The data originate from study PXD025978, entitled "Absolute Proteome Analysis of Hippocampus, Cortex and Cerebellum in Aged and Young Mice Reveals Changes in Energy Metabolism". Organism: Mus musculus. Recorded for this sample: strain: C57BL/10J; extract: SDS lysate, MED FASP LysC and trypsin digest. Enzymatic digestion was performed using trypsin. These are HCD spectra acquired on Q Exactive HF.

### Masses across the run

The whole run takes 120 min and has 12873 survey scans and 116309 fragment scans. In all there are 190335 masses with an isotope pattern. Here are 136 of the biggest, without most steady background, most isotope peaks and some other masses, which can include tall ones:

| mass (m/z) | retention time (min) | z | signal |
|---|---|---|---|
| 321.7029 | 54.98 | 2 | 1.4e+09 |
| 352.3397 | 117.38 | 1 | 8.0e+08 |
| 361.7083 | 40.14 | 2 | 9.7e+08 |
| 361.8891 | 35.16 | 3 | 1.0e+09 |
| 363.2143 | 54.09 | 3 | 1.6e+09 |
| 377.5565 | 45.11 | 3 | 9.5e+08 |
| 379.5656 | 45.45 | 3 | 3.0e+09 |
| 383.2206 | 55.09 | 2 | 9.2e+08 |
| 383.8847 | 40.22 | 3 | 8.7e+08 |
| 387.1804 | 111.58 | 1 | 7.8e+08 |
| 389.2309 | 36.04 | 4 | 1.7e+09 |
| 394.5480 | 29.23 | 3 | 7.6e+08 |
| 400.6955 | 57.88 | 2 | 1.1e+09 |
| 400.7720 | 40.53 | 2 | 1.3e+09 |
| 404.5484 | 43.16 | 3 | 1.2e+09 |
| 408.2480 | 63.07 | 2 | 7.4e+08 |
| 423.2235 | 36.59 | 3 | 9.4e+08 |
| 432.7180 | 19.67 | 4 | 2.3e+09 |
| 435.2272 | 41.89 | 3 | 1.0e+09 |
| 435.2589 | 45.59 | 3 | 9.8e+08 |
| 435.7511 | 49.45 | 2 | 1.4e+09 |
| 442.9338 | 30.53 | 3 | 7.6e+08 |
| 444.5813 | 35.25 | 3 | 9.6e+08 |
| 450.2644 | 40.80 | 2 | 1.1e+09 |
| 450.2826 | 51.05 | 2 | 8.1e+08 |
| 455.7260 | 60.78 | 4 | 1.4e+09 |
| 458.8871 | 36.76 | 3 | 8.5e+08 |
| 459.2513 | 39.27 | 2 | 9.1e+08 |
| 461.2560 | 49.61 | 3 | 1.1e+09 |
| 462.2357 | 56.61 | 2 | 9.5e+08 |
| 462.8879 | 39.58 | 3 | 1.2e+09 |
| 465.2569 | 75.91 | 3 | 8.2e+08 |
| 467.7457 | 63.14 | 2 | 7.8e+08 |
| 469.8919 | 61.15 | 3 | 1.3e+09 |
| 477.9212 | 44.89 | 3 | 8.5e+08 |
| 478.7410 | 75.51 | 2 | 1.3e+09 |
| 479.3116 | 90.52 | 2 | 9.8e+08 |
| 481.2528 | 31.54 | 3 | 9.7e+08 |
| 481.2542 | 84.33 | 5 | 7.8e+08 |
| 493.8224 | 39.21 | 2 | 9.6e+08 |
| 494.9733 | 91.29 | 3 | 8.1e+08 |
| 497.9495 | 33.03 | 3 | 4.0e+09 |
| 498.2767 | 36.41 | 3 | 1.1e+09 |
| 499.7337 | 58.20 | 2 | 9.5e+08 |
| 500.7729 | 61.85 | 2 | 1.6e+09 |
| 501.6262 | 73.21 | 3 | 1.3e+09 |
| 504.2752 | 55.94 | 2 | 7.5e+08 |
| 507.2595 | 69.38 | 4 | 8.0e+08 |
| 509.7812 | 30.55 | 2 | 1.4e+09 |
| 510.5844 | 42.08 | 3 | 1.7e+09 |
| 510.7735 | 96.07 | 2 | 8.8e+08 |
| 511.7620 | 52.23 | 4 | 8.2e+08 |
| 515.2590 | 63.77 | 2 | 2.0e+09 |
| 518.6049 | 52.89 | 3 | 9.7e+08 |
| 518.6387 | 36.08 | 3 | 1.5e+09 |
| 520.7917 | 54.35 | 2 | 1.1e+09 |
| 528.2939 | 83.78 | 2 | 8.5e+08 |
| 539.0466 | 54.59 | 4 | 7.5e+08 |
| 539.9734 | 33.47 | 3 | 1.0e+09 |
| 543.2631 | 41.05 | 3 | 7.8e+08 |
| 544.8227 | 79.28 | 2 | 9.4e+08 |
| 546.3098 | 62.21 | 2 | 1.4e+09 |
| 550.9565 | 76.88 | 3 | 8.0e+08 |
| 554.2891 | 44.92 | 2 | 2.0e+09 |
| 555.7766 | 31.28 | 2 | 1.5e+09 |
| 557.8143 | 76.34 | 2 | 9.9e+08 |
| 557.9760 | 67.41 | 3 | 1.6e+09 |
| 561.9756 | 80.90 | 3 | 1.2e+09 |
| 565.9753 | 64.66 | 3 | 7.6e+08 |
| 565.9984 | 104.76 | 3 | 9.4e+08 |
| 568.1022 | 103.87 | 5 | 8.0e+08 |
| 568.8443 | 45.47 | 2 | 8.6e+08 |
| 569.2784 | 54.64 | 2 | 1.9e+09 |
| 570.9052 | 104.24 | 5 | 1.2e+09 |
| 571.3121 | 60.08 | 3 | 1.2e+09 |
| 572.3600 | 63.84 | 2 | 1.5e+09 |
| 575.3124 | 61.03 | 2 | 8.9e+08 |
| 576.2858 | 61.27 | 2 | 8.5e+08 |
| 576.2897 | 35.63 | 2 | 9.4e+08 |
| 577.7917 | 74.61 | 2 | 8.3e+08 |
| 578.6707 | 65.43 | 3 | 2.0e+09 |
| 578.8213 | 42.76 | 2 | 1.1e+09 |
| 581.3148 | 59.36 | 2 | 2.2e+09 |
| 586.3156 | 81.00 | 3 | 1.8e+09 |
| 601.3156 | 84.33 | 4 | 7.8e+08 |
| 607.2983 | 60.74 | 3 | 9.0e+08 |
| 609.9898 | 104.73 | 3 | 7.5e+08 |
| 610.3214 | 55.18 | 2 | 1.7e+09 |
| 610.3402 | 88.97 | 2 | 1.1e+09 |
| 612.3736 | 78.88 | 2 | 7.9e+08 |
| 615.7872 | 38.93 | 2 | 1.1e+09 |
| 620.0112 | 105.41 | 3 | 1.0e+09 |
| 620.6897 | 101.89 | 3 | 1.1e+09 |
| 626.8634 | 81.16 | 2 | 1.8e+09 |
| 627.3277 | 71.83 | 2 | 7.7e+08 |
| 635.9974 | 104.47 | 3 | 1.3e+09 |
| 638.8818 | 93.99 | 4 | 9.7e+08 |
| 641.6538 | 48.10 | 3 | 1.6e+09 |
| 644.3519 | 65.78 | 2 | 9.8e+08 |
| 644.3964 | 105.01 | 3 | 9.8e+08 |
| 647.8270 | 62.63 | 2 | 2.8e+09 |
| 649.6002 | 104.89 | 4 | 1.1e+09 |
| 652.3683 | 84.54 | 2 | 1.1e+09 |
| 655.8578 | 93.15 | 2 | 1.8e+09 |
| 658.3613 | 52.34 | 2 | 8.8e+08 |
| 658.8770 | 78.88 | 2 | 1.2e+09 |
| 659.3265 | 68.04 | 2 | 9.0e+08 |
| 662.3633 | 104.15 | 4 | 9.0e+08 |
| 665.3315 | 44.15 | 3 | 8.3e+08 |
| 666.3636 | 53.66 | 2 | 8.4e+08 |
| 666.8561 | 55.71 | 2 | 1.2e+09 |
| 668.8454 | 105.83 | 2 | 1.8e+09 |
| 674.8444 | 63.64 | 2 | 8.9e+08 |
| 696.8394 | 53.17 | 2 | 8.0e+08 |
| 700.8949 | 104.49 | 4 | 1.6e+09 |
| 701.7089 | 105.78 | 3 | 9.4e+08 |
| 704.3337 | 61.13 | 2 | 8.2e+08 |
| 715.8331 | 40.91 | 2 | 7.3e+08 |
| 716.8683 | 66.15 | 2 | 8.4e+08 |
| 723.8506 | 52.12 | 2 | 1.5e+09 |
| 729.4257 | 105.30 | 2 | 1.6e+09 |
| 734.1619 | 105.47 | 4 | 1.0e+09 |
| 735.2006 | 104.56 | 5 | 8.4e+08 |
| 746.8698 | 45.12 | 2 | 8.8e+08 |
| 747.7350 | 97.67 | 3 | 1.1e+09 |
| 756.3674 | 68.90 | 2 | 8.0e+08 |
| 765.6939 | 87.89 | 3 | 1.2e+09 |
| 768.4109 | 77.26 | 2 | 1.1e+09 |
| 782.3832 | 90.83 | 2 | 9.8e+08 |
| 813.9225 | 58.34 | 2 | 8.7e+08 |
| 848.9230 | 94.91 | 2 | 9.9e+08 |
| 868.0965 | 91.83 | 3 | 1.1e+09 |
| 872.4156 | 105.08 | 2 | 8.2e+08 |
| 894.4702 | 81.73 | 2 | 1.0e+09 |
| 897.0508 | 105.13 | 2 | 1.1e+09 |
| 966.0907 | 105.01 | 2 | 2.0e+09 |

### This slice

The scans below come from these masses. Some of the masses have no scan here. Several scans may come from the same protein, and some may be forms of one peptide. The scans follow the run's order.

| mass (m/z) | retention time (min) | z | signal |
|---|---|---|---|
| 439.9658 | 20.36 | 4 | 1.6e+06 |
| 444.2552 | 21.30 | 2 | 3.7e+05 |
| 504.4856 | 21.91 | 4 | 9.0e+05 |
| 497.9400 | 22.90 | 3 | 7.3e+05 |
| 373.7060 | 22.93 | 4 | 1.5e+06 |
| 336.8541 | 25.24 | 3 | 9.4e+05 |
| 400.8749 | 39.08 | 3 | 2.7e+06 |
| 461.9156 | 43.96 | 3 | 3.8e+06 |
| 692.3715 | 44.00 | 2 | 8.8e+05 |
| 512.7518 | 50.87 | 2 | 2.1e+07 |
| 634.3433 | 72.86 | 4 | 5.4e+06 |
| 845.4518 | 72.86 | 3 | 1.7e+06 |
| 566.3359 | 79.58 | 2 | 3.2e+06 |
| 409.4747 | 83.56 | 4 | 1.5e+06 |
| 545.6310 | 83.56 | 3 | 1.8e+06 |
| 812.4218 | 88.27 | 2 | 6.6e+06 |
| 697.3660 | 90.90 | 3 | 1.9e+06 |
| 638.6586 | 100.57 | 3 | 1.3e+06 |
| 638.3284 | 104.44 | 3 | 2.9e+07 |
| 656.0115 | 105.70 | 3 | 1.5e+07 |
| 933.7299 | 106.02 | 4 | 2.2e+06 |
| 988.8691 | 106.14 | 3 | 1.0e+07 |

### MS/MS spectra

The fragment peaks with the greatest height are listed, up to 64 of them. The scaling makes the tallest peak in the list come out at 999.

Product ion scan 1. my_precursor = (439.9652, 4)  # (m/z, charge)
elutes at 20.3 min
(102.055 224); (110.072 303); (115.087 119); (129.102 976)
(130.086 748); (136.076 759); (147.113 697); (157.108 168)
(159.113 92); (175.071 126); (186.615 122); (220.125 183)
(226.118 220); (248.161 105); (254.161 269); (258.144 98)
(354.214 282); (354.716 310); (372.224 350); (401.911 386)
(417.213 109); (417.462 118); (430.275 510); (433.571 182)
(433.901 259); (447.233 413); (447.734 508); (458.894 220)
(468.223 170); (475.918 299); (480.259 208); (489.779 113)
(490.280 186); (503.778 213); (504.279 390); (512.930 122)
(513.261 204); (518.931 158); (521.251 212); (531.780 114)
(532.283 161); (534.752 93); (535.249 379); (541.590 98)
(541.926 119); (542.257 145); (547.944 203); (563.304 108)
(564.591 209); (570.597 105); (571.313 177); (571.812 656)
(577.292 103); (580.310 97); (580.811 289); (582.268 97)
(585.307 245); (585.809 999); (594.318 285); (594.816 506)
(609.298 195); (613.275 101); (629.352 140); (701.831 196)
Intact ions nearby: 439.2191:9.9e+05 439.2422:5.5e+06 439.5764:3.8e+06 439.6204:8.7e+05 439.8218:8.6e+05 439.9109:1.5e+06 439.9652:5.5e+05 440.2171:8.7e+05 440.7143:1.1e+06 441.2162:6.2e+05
Peaks accounted for: -
Interpretation: none found

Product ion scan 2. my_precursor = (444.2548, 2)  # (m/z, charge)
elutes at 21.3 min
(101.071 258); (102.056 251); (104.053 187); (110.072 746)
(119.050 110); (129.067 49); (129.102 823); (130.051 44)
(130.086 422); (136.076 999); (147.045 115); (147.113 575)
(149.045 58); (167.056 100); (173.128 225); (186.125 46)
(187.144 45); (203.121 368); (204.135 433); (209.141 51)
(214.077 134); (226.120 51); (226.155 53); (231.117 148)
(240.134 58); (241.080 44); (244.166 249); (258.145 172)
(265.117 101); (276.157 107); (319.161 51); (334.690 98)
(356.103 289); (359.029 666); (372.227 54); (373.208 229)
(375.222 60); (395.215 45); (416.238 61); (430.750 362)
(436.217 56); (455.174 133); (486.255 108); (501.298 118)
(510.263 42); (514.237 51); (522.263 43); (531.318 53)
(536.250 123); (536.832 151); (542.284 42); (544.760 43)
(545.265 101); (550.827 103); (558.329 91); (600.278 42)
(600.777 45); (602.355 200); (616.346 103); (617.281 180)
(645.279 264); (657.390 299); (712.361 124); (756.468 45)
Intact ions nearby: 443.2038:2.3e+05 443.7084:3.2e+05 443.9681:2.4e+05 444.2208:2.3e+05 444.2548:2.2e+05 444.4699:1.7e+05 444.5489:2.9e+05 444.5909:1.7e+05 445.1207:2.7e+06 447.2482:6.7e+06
Peaks accounted for: -
Interpretation: unknown

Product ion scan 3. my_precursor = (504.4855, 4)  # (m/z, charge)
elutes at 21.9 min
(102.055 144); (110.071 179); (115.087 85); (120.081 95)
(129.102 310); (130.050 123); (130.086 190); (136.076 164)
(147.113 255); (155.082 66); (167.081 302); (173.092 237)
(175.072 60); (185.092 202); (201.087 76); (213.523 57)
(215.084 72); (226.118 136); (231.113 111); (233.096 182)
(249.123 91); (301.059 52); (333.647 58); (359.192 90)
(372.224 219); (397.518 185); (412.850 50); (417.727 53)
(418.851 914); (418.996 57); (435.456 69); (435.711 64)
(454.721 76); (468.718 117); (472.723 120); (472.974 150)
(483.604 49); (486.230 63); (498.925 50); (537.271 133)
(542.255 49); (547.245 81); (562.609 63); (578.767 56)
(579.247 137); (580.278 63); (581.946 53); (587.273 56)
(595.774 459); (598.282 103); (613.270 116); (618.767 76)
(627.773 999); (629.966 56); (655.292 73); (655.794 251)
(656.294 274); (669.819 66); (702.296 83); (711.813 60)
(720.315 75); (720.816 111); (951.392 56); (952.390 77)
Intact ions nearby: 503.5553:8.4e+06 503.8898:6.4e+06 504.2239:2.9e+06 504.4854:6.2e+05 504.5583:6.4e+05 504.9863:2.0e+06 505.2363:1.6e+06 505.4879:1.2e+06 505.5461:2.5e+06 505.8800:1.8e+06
Peaks accounted for:
- 147.113: y(1) +K
- 537.271: y(9)^2+
- 580.278: y(15)^3+
- 435.456: y(15)^4+
- 129.102: y(1)-H2O
- 130.086: y(1)-NH3
- 102.055: a(1)
- 249.123: a(2)
- 110.071: imm. H
- 120.081: imm. F
- 435.711: y(15)^4+ iso1
Interpretation: EFPQTHSDPSSEQQNRK
Probability correct: 60%

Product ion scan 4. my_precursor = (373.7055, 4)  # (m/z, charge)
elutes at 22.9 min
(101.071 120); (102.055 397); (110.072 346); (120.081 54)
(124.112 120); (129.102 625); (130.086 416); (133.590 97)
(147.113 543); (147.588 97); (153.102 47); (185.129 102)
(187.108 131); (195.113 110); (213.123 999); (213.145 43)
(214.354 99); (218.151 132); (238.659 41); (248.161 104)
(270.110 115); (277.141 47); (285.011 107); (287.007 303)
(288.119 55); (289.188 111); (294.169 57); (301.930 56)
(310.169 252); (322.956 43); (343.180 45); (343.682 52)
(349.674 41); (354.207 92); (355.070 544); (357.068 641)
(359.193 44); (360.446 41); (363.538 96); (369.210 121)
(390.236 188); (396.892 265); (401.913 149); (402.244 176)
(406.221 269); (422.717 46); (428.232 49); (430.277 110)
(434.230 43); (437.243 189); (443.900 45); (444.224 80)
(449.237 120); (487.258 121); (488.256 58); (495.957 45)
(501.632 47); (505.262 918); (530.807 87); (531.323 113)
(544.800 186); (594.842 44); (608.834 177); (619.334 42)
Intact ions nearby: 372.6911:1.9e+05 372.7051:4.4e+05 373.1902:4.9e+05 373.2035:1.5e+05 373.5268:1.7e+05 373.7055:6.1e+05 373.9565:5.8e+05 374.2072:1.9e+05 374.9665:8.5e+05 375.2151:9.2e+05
Peaks accounted for:
- 147.113: y(1) +K
- 437.243: y(7)^2+
- 294.169: b(2) +HR
- 147.588: b(2)^2+
- 619.334: b(5) +PLD
- 310.169: b(5)^2+
- 488.256: b(8)^2+ +ERA
- 544.800: b(9)^2+ +L
- 363.538: b(9)^3+
- 608.834: b(10)^2+ +Q
- 406.221: b(10)^3+
- 449.237: b(11)^3+ +E
- 129.102: y(1)-H2O
- 130.086: y(1)-NH3
- 428.232: y(7)-H2O^2+
- 277.141: b(2)-NH3
- 187.108: b(3)-H2O^2+
- 444.224: b(7)-NH3^2+
- 369.210: precursor-H2O^4+
- 101.071: imm. Q
- 102.055: imm. E
- 110.072: imm. H
Interpretation: HRPLDERALQEK
Probability correct: 98%

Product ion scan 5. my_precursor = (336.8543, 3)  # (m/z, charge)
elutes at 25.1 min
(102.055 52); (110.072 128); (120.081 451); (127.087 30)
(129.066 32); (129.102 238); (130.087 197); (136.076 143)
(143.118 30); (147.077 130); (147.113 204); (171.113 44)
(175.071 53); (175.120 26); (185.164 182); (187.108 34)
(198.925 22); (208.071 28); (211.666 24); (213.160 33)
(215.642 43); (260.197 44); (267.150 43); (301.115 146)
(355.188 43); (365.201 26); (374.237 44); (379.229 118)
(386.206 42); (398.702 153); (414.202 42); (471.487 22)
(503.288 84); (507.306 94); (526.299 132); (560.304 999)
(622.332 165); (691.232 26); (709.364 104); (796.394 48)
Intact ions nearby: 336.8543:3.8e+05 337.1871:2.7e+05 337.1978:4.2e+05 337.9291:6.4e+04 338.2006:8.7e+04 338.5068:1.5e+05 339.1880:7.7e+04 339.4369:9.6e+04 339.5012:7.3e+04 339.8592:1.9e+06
Peaks accounted for:
- 147.113: y(1) +K
- 507.306: y(4) +GRF
- 622.332: y(5) +D
- 709.364: y(6) +S
- 355.188: y(6)^2+
- 796.394: y(7) +S
- 398.702: y(7)^2+
- 213.160: b(2) +LV
- 129.102: y(1)-H2O
- 130.087: y(1)-NH3
- 185.164: a(2)
- 120.081: imm. F
Interpretation: LVSSDGRFK
Probability correct: 99%

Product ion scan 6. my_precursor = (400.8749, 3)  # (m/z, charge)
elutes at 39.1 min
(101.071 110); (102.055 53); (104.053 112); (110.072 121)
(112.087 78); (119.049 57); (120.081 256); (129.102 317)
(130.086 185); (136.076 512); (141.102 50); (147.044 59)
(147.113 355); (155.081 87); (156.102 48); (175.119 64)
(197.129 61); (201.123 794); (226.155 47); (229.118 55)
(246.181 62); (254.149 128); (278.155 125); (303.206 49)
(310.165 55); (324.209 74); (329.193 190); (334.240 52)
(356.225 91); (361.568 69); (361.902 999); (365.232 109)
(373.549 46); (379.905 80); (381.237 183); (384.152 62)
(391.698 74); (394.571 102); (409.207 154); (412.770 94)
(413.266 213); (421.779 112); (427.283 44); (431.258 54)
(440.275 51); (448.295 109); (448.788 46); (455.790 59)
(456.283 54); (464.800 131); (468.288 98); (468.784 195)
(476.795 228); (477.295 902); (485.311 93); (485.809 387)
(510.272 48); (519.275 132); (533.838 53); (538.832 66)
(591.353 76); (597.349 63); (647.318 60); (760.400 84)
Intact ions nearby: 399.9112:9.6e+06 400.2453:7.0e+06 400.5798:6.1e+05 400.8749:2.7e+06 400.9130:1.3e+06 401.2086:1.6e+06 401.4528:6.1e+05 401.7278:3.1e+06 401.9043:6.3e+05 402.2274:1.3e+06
Peaks accounted for:
- 147.113: y(1) +K
- 278.155: y(2) +M
- 519.275: y(8)^2+
- 647.318: b(5)
- 129.102: y(1)-H2O
- 130.086: y(1)-NH3
- 510.272: y(8)-H2O^2+
- 102.055: imm. E
- 104.053: imm. M
- 112.087: imm. R-NH3
- 136.076: imm. Y
Interpretation: YERTPYIMK
Probability correct: 99%

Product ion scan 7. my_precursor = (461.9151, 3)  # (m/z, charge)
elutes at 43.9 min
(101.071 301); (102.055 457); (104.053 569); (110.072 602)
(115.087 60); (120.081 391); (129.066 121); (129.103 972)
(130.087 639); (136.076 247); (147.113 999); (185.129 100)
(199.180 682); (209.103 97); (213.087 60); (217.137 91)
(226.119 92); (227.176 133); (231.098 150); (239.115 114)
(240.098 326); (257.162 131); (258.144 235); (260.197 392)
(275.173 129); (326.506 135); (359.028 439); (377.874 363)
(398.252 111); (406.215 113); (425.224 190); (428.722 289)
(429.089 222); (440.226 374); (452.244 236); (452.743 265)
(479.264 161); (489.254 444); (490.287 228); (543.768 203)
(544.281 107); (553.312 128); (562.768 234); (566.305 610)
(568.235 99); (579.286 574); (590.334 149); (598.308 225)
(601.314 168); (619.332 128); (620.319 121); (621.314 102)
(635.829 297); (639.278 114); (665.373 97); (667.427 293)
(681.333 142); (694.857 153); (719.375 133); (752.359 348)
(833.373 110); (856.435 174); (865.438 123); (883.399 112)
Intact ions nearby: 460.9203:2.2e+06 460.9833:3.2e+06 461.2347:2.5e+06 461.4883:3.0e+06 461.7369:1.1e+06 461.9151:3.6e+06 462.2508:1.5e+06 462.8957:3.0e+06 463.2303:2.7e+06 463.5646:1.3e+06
Peaks accounted for:
- 147.113: y(1) +K
- 275.173: y(2) +Q
- 406.215: y(3) +M
- 590.334: y(5) +AL
- 719.375: y(6) +E
- 856.435: y(7) +H
- 428.722: y(7)^2+
- 543.768: y(9)^2+ +TE
- 579.286: y(10)^2+ +A
- 635.829: y(11)^2+ +L
- 227.176: b(2) +IL
- 865.438: b(8)
- 129.103: y(1)-H2O
- 130.087: y(1)-NH3
- 257.162: y(2)-H2O
- 258.144: y(2)-NH3
- 199.180: a(2)
- 101.071: imm. Q
- 102.055: imm. E
- 104.053: imm. M
- 110.072: imm. H
Interpretation: ILATEHEALMQK
Probability correct: 99%

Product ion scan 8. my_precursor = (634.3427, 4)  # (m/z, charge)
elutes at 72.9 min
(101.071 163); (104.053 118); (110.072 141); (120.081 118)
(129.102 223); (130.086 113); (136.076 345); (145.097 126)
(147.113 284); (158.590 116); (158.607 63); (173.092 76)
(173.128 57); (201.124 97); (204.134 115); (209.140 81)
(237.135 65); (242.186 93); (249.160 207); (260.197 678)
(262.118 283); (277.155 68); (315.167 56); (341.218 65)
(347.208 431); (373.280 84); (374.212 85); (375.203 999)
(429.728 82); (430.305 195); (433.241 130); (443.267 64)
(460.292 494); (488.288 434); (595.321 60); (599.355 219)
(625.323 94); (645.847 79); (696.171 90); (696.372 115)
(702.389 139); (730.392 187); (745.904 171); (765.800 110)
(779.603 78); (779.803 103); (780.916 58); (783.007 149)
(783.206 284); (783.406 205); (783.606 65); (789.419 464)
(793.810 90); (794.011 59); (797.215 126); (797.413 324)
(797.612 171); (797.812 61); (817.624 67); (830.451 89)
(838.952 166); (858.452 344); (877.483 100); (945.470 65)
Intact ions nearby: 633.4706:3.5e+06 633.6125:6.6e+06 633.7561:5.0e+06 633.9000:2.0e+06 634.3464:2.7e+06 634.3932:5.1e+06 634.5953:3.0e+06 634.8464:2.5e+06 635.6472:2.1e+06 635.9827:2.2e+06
Peaks accounted for:
- 147.113: y(1) +K
- 204.134: y(2) +G
- 433.241: y(4) +TQ
- 877.483: y(8)
- 645.847: y(11)^2+ +QRE
- 702.389: y(12)^2+ +L
- 745.904: y(13)^2+ +S
- 789.419: y(14)^2+ +S
- 838.952: y(15)^2+ +V
- 599.355: b(5)
- 730.392: b(6) +M
- 858.452: b(7) +Q
- 429.728: b(7)^2+
- 129.102: y(1)-H2O
- 130.086: y(1)-NH3
- 315.167: y(3)-NH3
- 201.124: a(2)
- 830.451: a(7)
- 101.071: imm. Q
- 104.053: imm. M
- 120.081: imm. F
Interpretation: VERLTMQVSSLQREPFTVTQGK
Probability correct: 99%

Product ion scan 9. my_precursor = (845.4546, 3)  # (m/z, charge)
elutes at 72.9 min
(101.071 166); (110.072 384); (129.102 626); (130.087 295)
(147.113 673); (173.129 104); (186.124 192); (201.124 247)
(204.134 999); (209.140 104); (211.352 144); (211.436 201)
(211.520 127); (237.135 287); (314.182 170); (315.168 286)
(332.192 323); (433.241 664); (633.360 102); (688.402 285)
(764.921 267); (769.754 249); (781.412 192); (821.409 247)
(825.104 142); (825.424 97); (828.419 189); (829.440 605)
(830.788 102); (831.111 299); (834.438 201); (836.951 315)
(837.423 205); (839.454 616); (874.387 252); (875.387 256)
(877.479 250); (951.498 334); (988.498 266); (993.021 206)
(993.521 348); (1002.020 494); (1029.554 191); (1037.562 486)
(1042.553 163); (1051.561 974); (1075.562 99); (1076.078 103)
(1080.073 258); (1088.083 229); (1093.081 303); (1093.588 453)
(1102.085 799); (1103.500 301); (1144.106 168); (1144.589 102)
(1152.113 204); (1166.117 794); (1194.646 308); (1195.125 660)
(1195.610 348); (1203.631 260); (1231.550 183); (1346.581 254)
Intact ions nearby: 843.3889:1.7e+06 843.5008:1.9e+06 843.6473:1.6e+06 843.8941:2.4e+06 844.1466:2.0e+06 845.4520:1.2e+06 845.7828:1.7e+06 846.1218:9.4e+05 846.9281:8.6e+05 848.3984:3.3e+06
The same neutral mass as scan 8, at another charge and at about the same time. Recurring here: scan 8's y(1), y(2), y(4) and y(8).
Peaks accounted for:
- 147.113: y(1) +K
- 204.134: y(2) +G
- 332.192: y(3) +Q
- 433.241: y(4) +T
- 633.360: y(6) +TV
- 877.479: y(8) +PF
- 1075.562: y(19)^2+
- 764.921: b(13)^2+
- 829.440: b(14)^2+ +E
- 951.498: b(16)^2+ +PF
- 1002.020: b(17)^2+ +T
- 1051.561: b(18)^2+ +V
- 1102.085: b(19)^2+ +T
- 1166.117: b(20)^2+ +Q
- 129.102: y(1)-H2O
- 130.087: y(1)-NH3
- 186.124: y(2)-H2O
- 314.182: y(3)-H2O
- 315.168: y(3)-NH3
- 988.498: y(9)-H2O
- 993.021: b(17)-H2O^2+
- 993.521: b(17)-NH3^2+
- 1042.553: b(18)-H2O^2+
- 1093.081: b(19)-H2O^2+
- 1093.588: b(19)-NH3^2+
- 201.124: a(2)
- 839.454: precursor-H2O^3+
- 101.071: imm. Q
Interpretation: VERLTMQVSSLQREPFTVTQGK
Probability correct: 90%

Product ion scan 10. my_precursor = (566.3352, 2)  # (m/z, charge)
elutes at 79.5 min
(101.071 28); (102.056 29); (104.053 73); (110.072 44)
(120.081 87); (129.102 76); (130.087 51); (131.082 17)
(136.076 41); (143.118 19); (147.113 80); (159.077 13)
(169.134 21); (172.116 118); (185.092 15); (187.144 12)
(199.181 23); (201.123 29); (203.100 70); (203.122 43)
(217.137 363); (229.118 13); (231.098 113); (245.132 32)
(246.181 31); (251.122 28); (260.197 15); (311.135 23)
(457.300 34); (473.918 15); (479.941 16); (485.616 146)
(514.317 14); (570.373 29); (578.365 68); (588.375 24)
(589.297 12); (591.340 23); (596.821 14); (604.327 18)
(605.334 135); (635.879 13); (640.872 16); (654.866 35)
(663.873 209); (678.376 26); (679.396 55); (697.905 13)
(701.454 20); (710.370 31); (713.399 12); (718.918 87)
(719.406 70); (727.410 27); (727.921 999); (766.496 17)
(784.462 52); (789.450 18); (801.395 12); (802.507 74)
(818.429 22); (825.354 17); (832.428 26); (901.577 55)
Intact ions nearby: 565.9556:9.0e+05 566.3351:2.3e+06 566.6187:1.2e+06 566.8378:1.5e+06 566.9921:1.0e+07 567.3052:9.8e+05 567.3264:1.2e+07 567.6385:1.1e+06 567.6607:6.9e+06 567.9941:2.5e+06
Peaks accounted for:
- 147.113: y(1) +K
- 260.197: y(2) +I
- 588.375: y(5) +TNL
- 701.454: y(6) +I
- 802.507: y(7) +T
- 901.577: y(8) +V
- 231.098: b(2) +TE
- 129.102: y(1)-H2O
- 130.087: y(1)-NH3
- 203.100: a(2)
- 102.056: imm. E
Interpretation: TEVTITNLIK
Probability correct: 90%

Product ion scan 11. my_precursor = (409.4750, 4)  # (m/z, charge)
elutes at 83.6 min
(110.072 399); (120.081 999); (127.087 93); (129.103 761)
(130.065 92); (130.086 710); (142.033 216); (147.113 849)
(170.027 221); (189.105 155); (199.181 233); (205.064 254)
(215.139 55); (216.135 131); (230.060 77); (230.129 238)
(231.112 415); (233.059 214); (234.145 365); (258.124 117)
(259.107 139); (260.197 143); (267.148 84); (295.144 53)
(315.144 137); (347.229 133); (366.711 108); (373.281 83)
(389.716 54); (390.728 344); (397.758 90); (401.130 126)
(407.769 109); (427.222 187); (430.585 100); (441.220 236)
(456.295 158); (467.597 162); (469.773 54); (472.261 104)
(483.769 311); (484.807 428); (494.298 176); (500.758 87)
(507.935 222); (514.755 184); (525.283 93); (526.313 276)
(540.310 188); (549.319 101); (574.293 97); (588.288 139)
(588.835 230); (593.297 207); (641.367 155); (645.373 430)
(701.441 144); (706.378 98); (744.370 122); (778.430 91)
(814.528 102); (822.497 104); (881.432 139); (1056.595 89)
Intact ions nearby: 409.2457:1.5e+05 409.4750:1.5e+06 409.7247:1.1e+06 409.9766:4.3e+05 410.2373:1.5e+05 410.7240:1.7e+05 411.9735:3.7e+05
Peaks accounted for:
- 147.113: y(1) +K
- 234.145: y(2) +S
- 347.229: y(3) +L
- 494.298: y(4) +F
- 641.367: y(5) +F
- 778.430: y(6) +H
- 389.716: y(6)^2+
- 588.835: y(9)^2+ +ERI
- 645.373: y(10)^2+ +I
- 430.585: y(10)^3+
- 507.935: y(12)^3+ +CE
- 744.370: b(6)
- 129.103: y(1)-H2O
- 130.086: y(1)-NH3
- 216.135: y(2)-H2O
- 441.220: b(4)-H2O
- 189.105: a(2)
- 205.064: int CE-CO
- 233.059: int CE
- 267.148: int FF-CO
- 295.144: int FF
- 110.072: imm. H
- 120.081: imm. F
Interpretation: LCEIERIHFFLSK
Probability correct: 99%

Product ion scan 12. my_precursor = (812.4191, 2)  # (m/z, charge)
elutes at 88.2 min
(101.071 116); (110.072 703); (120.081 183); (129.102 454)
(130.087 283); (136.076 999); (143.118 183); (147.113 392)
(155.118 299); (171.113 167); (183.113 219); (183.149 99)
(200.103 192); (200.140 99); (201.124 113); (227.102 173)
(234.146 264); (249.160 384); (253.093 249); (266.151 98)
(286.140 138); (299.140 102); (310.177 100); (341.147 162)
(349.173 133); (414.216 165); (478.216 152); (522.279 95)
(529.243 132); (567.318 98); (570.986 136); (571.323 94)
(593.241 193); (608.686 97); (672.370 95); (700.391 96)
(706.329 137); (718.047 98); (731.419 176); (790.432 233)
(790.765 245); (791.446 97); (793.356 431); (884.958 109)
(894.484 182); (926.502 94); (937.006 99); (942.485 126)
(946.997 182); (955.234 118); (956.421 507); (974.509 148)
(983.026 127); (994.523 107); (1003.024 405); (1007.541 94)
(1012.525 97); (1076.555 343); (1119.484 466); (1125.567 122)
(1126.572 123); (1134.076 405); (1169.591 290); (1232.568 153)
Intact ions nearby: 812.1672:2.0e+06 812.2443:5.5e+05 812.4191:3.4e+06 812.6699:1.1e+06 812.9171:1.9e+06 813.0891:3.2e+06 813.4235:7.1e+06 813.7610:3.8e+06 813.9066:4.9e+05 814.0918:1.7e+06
Peaks accounted for: -
Interpretation: unidentified
Seems to contain ions of: YLHDLGIVHRDLKPENLLYYSLDEDSK (4+, m/z 812.17): y(1) 147.113, y(2) 234.146, y(3) 349.173, b(3) 414.216, y(4) 478.216, b(4) 529.243, y(5) 593.241, y(6) 706.329, y(7) 793.356, y(8) 956.421, y(9) 1119.484, y(10) 1232.568

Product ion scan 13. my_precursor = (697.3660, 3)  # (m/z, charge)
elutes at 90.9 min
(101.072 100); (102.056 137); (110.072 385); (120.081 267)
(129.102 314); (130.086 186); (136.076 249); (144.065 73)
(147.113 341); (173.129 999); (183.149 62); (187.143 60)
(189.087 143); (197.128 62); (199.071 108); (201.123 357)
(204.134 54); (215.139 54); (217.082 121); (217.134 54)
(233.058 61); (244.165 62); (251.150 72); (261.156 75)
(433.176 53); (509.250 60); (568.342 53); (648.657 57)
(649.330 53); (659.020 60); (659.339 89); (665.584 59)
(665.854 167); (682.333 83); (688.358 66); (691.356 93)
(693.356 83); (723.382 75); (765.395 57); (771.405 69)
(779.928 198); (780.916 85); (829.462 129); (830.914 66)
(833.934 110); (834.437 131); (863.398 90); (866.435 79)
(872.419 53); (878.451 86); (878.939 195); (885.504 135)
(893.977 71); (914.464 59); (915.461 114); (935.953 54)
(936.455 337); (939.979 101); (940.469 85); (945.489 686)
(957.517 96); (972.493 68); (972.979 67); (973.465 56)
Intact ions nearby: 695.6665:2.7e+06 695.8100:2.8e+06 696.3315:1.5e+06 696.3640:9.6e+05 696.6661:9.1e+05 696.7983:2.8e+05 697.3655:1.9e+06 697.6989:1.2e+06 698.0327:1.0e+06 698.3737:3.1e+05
Peaks accounted for:
- 147.113: y(1) +K
- 723.382: y(13)^2+
- 779.928: y(14)^2+ +L
- 829.462: y(15)^2+ +V
- 893.977: y(16)^2+ +E
- 945.489: y(17)^2+ +C
- 201.123: b(2) +SI
- 433.176: b(4) +CE
- 972.493: b(18)^2+
- 129.102: y(1)-H2O
- 130.086: y(1)-NH3
- 173.129: a(2)
- 102.056: imm. E
Interpretation: SICEVLDLERSGVNSELVK
Probability correct: 90%

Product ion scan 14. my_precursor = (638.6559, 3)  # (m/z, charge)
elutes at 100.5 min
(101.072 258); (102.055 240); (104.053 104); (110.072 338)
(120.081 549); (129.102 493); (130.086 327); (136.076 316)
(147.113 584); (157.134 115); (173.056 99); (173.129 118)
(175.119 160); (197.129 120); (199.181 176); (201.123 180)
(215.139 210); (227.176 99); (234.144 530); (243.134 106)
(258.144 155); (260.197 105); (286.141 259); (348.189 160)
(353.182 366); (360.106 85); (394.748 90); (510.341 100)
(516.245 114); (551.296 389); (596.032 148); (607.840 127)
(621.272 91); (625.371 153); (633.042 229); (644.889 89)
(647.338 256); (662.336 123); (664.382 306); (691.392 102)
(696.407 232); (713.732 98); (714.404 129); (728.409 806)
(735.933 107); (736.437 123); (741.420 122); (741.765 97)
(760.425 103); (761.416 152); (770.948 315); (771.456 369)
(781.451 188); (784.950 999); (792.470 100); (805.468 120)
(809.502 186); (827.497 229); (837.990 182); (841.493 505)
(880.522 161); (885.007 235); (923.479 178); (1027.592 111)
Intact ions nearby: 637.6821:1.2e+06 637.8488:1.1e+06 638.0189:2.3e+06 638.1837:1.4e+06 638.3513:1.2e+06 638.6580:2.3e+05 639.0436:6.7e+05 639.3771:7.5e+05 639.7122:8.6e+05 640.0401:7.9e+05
Peaks accounted for:
- 147.113: y(1) +K
- 260.197: y(2) +I
- 510.341: y(4) +HL
- 625.371: y(5) +N[+0.9840]
- 696.407: y(6) +A
- 809.502: y(7) +L
- 880.522: y(8) +A
- 1027.592: y(9) +F
- 173.056: b(2) +DG
- 286.141: b(3) +L
- 129.102: y(1)-H2O
- 130.086: y(1)-NH3
- 792.470: y(7)-NH3
- 258.144: a(3)
- 360.106: int DDE
- 102.055: imm. E
- 110.072: imm. H
- 120.081: imm. F
Interpretation: DGLLDDEEFALAN[+0.9840]HLIK
Probability correct: 99%

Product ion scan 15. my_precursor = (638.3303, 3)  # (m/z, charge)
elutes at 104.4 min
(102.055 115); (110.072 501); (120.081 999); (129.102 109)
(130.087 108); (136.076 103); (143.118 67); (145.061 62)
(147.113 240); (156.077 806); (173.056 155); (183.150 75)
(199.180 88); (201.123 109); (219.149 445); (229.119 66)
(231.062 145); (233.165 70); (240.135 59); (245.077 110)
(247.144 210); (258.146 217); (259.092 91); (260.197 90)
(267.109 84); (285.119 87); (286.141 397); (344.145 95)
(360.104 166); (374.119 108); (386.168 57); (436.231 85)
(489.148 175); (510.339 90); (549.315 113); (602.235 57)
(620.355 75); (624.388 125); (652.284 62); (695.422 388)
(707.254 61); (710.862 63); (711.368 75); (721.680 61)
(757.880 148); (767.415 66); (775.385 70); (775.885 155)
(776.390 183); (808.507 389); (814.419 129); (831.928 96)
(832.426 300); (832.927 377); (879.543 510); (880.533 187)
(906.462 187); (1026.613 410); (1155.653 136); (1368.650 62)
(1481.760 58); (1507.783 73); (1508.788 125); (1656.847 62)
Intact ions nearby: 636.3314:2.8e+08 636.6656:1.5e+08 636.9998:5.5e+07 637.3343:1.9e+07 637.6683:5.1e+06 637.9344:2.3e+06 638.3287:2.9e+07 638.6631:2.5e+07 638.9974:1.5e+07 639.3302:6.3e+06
Relative to scan 14, this peptide measures about 0.98 Da lighter. The peaks in common include scan 14's b(2), b(3), y(1), y(2) and y(4). Shifted by that mass: that scan's y(5) to 624.388, y(6) to 695.422, y(7) to 808.507, y(8) to 879.543, y(9) to 1026.613.
Peaks accounted for:
- 147.113: y(1) +K
- 260.197: y(2) +I
- 510.339: y(4) +HL
- 624.388: y(5) +N
- 695.422: y(6) +A
- 808.507: y(7) +L
- 879.543: y(8) +A
- 1026.613: y(9) +F
- 1155.653: y(10) +E
- 757.880: y(13)^2+ +DDE
- 814.419: y(14)^2+ +L
- 173.056: b(2) +DG
- 286.141: b(3) +L
- 129.102: y(1)-H2O
- 130.087: y(1)-NH3
- 145.061: a(2)
- 258.146: a(3)
- 201.123: int LD-CO
- 229.119: int LD
- 231.062: int DD
- 245.077: int DE
- 259.092: int EE
- 344.145: int LDD
- 360.104: int DDE
- 374.119: int DEE
- 436.231: int LANH
- 489.148: int DDEE
- 102.055: imm. E
- 110.072: imm. H
- 120.081: imm. F
Interpretation: DGLLDDEEFALANHLIK
Probability correct: 99%

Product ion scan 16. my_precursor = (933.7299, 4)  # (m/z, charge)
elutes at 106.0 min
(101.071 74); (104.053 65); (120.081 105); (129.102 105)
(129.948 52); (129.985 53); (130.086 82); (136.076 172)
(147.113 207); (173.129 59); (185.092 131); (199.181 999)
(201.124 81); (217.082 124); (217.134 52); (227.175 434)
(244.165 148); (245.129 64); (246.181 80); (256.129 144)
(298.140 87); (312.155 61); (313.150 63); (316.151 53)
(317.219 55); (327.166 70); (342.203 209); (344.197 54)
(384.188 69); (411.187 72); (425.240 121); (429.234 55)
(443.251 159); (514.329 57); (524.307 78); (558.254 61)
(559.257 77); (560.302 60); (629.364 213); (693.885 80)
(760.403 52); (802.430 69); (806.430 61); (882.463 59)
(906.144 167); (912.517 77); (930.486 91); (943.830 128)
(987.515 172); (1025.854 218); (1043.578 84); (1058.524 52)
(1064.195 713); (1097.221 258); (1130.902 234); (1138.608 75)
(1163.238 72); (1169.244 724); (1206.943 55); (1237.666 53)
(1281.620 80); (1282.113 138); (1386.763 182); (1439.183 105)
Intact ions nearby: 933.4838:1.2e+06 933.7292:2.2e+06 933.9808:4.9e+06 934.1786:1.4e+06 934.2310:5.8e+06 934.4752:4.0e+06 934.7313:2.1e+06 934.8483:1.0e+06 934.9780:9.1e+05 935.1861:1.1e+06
Peaks accounted for:
- 147.113: y(1) +K
- 246.181: y(2) +V
- 317.219: y(3) +A
- 629.364: y(6) +PSQ
- 760.403: y(7) +M
- 882.463: y(23)^3+
- 906.144: y(24)^3+ +A
- 943.830: y(25)^3+ +L
- 987.515: y(26)^3+ +M
- 1025.854: y(27)^3+ +D
- 1064.195: y(28)^3+ +D
- 1097.221: y(29)^3+ +V
- 1130.902: y(30)^3+ +T
- 1169.244: y(31)^3+ +D
- 1206.943: y(32)^3+ +L
- 227.175: b(2) +LL
- 342.203: b(3) +D
- 443.251: b(4) +T
- 129.102: y(1)-H2O
- 130.086: y(1)-NH3
- 425.240: b(4)-H2O
- 524.307: b(5)-H2O
- 199.181: a(2)
- 173.129: int TV-CO
- 185.092: int PS
- 201.124: int TV
- 217.082: int DT
- 298.140: int DTV-H2O
- 313.150: int PSQ
- 316.151: int DTV
- 384.188: int PSQA
- 429.234: int LDTV
- 101.071: imm. Q
- 104.053: imm. M
Interpretation: LLDTVDDMLANDIARLMVMVRQEESLMPSQAVK
Probability correct: 90%

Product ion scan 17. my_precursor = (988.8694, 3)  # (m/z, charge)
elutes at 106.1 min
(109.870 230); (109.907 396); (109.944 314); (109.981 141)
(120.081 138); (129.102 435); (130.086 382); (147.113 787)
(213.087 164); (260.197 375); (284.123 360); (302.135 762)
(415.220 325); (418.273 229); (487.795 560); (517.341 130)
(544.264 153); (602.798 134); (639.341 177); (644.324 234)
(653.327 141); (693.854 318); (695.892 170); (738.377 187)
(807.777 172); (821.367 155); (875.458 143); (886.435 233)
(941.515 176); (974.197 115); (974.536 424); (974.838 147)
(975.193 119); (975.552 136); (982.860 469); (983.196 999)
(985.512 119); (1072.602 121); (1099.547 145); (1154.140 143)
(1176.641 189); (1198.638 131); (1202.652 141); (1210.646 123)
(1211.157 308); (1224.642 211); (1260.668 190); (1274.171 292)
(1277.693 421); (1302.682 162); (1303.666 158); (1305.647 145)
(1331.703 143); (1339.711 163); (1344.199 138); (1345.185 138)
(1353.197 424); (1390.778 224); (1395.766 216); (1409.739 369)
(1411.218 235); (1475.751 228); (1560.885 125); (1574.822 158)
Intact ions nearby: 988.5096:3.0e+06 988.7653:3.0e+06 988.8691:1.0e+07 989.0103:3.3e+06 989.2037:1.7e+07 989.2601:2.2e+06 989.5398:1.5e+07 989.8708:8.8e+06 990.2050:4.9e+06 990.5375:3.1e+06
Peaks accounted for:
- 147.113: y(1) +K
- 260.197: y(2) +L
- 418.273: y(4) +GT
- 517.341: y(5) +V
- 487.795: y(9)^2+
- 1176.641: y(11) +SD
- 1277.693: y(12) +T
- 639.341: y(12)^2+
- 1390.778: y(13) +I
- 695.892: y(13)^2+
- 1560.885: y(15) +AV
- 1072.602: y(20)^2+
- 1154.140: y(21)^2+ +Y
- 1211.157: y(22)^2+ +N
- 302.135: b(3) +[+42.0106]-TSA
- 415.220: b(4) +L
- 544.264: b(5) +E
- 821.367: b(7) +NY
- 602.798: b(10)^2+ +INR
- 1305.647: b(11) +T
- 653.327: b(11)^2+
- 1475.751: b(13) +VA
- 738.377: b(13)^2+
- 1574.822: b(14) +V
- 1224.642: b(22)^2+
- 1274.171: b(23)^2+ +V
- 1302.682: b(24)^2+ +G
- 1353.197: b(25)^2+ +T
- 1409.739: b(26)^2+ +L
- 129.102: y(1)-H2O
- 130.086: y(1)-NH3
- 1260.668: y(12)-NH3
- 1202.652: y(22)-NH3^2+
- 213.087: b(2)-H2O
- 284.123: b(3)-H2O
- 644.324: b(11)-H2O^2+
- 693.854: b(12)-H2O^2+
- 1344.199: b(25)-H2O^2+
- 982.860: precursor-H2O^3+
- 983.196: precursor-NH3^3+
Interpretation: [+42.0106]-TSALENYINRTVAVITSDGRMIVGTLK
Probability correct: 99%
Probable second peptide in the scan: RGTGGVDTAAVGGVFDVSNADRLGFSEVELVQMVVDGVK (4+, m/z 988.51): b(10) 886.435, y(9) 974.536, b(11) 985.512, b(13) 1099.547

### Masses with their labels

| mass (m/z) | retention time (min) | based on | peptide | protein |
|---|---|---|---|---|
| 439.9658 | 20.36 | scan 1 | unassigned | - |
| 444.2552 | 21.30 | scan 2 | unassigned | - |
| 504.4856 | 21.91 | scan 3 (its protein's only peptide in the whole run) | EFPQTHSDPSSEQQNRK (uncertain) | Nr3c1, if the peptide is right (rests on one peptide) |
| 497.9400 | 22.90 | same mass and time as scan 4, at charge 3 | HRPLDERALQEK | Washc1 |
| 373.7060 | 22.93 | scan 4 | HRPLDERALQEK | Washc1 |
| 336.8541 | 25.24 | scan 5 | LVSSDGRFK | Rasgrf1 |
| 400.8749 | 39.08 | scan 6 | YERTPYIMK | Rasgrf1 |
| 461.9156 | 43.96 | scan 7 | ILATEHEALMQK | Rasgrf1 |
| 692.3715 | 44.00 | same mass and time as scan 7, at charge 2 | ILATEHEALMQK | Rasgrf1 |
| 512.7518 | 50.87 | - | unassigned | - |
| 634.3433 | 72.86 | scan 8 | VERLTMQVSSLQREPFTVTQGK | Dek |
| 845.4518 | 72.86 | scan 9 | VERLTMQVSSLQREPFTVTQGK | Dek |
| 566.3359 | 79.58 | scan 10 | TEVTITNLIK | Rasgrf1 |
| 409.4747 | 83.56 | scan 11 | LCEIERIHFFLSK | Dek |
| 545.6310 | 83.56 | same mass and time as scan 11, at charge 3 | LCEIERIHFFLSK | Dek |
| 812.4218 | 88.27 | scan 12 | unassigned | - |
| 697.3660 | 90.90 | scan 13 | SICEVLDLERSGVNSELVK | Dek |
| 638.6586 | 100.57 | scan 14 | DGLLDDEEFALAN[+0.9840]HLIK | Ehd1 |
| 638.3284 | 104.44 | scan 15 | DGLLDDEEFALANHLIK | Ehd1 |
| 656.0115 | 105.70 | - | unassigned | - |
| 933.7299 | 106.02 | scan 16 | LLDTVDDMLANDIARLMVMVRQEESLMPSQAVK | Ehd1 |
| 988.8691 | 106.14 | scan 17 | [+42.0106]-TSALENYINRTVAVITSDGRMIVGTLK | Lsm8 |

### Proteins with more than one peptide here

- Scans 5, 6, 7 and 10: 4 peptides of Ras-specific guanine nucleotide-releasing factor 1 (Rasgrf1, P27671). These scans cover residues 132-143, 177-186, 1062-1070 and 1154-1162 of its 1262 residues.
- Scans 8, 9, 11 and 13: 3 peptides of Protein DEK (Dek, Q7TNV0). These scans cover residues 67-88, 92-104 and 163-181 of its 380 residues.
- Scans 14, 15 and 16: 2 peptides of EH domain-containing protein 1 (Ehd1, Q9WVK4). These scans cover residues 378-410 and 493-509 of its 534 residues.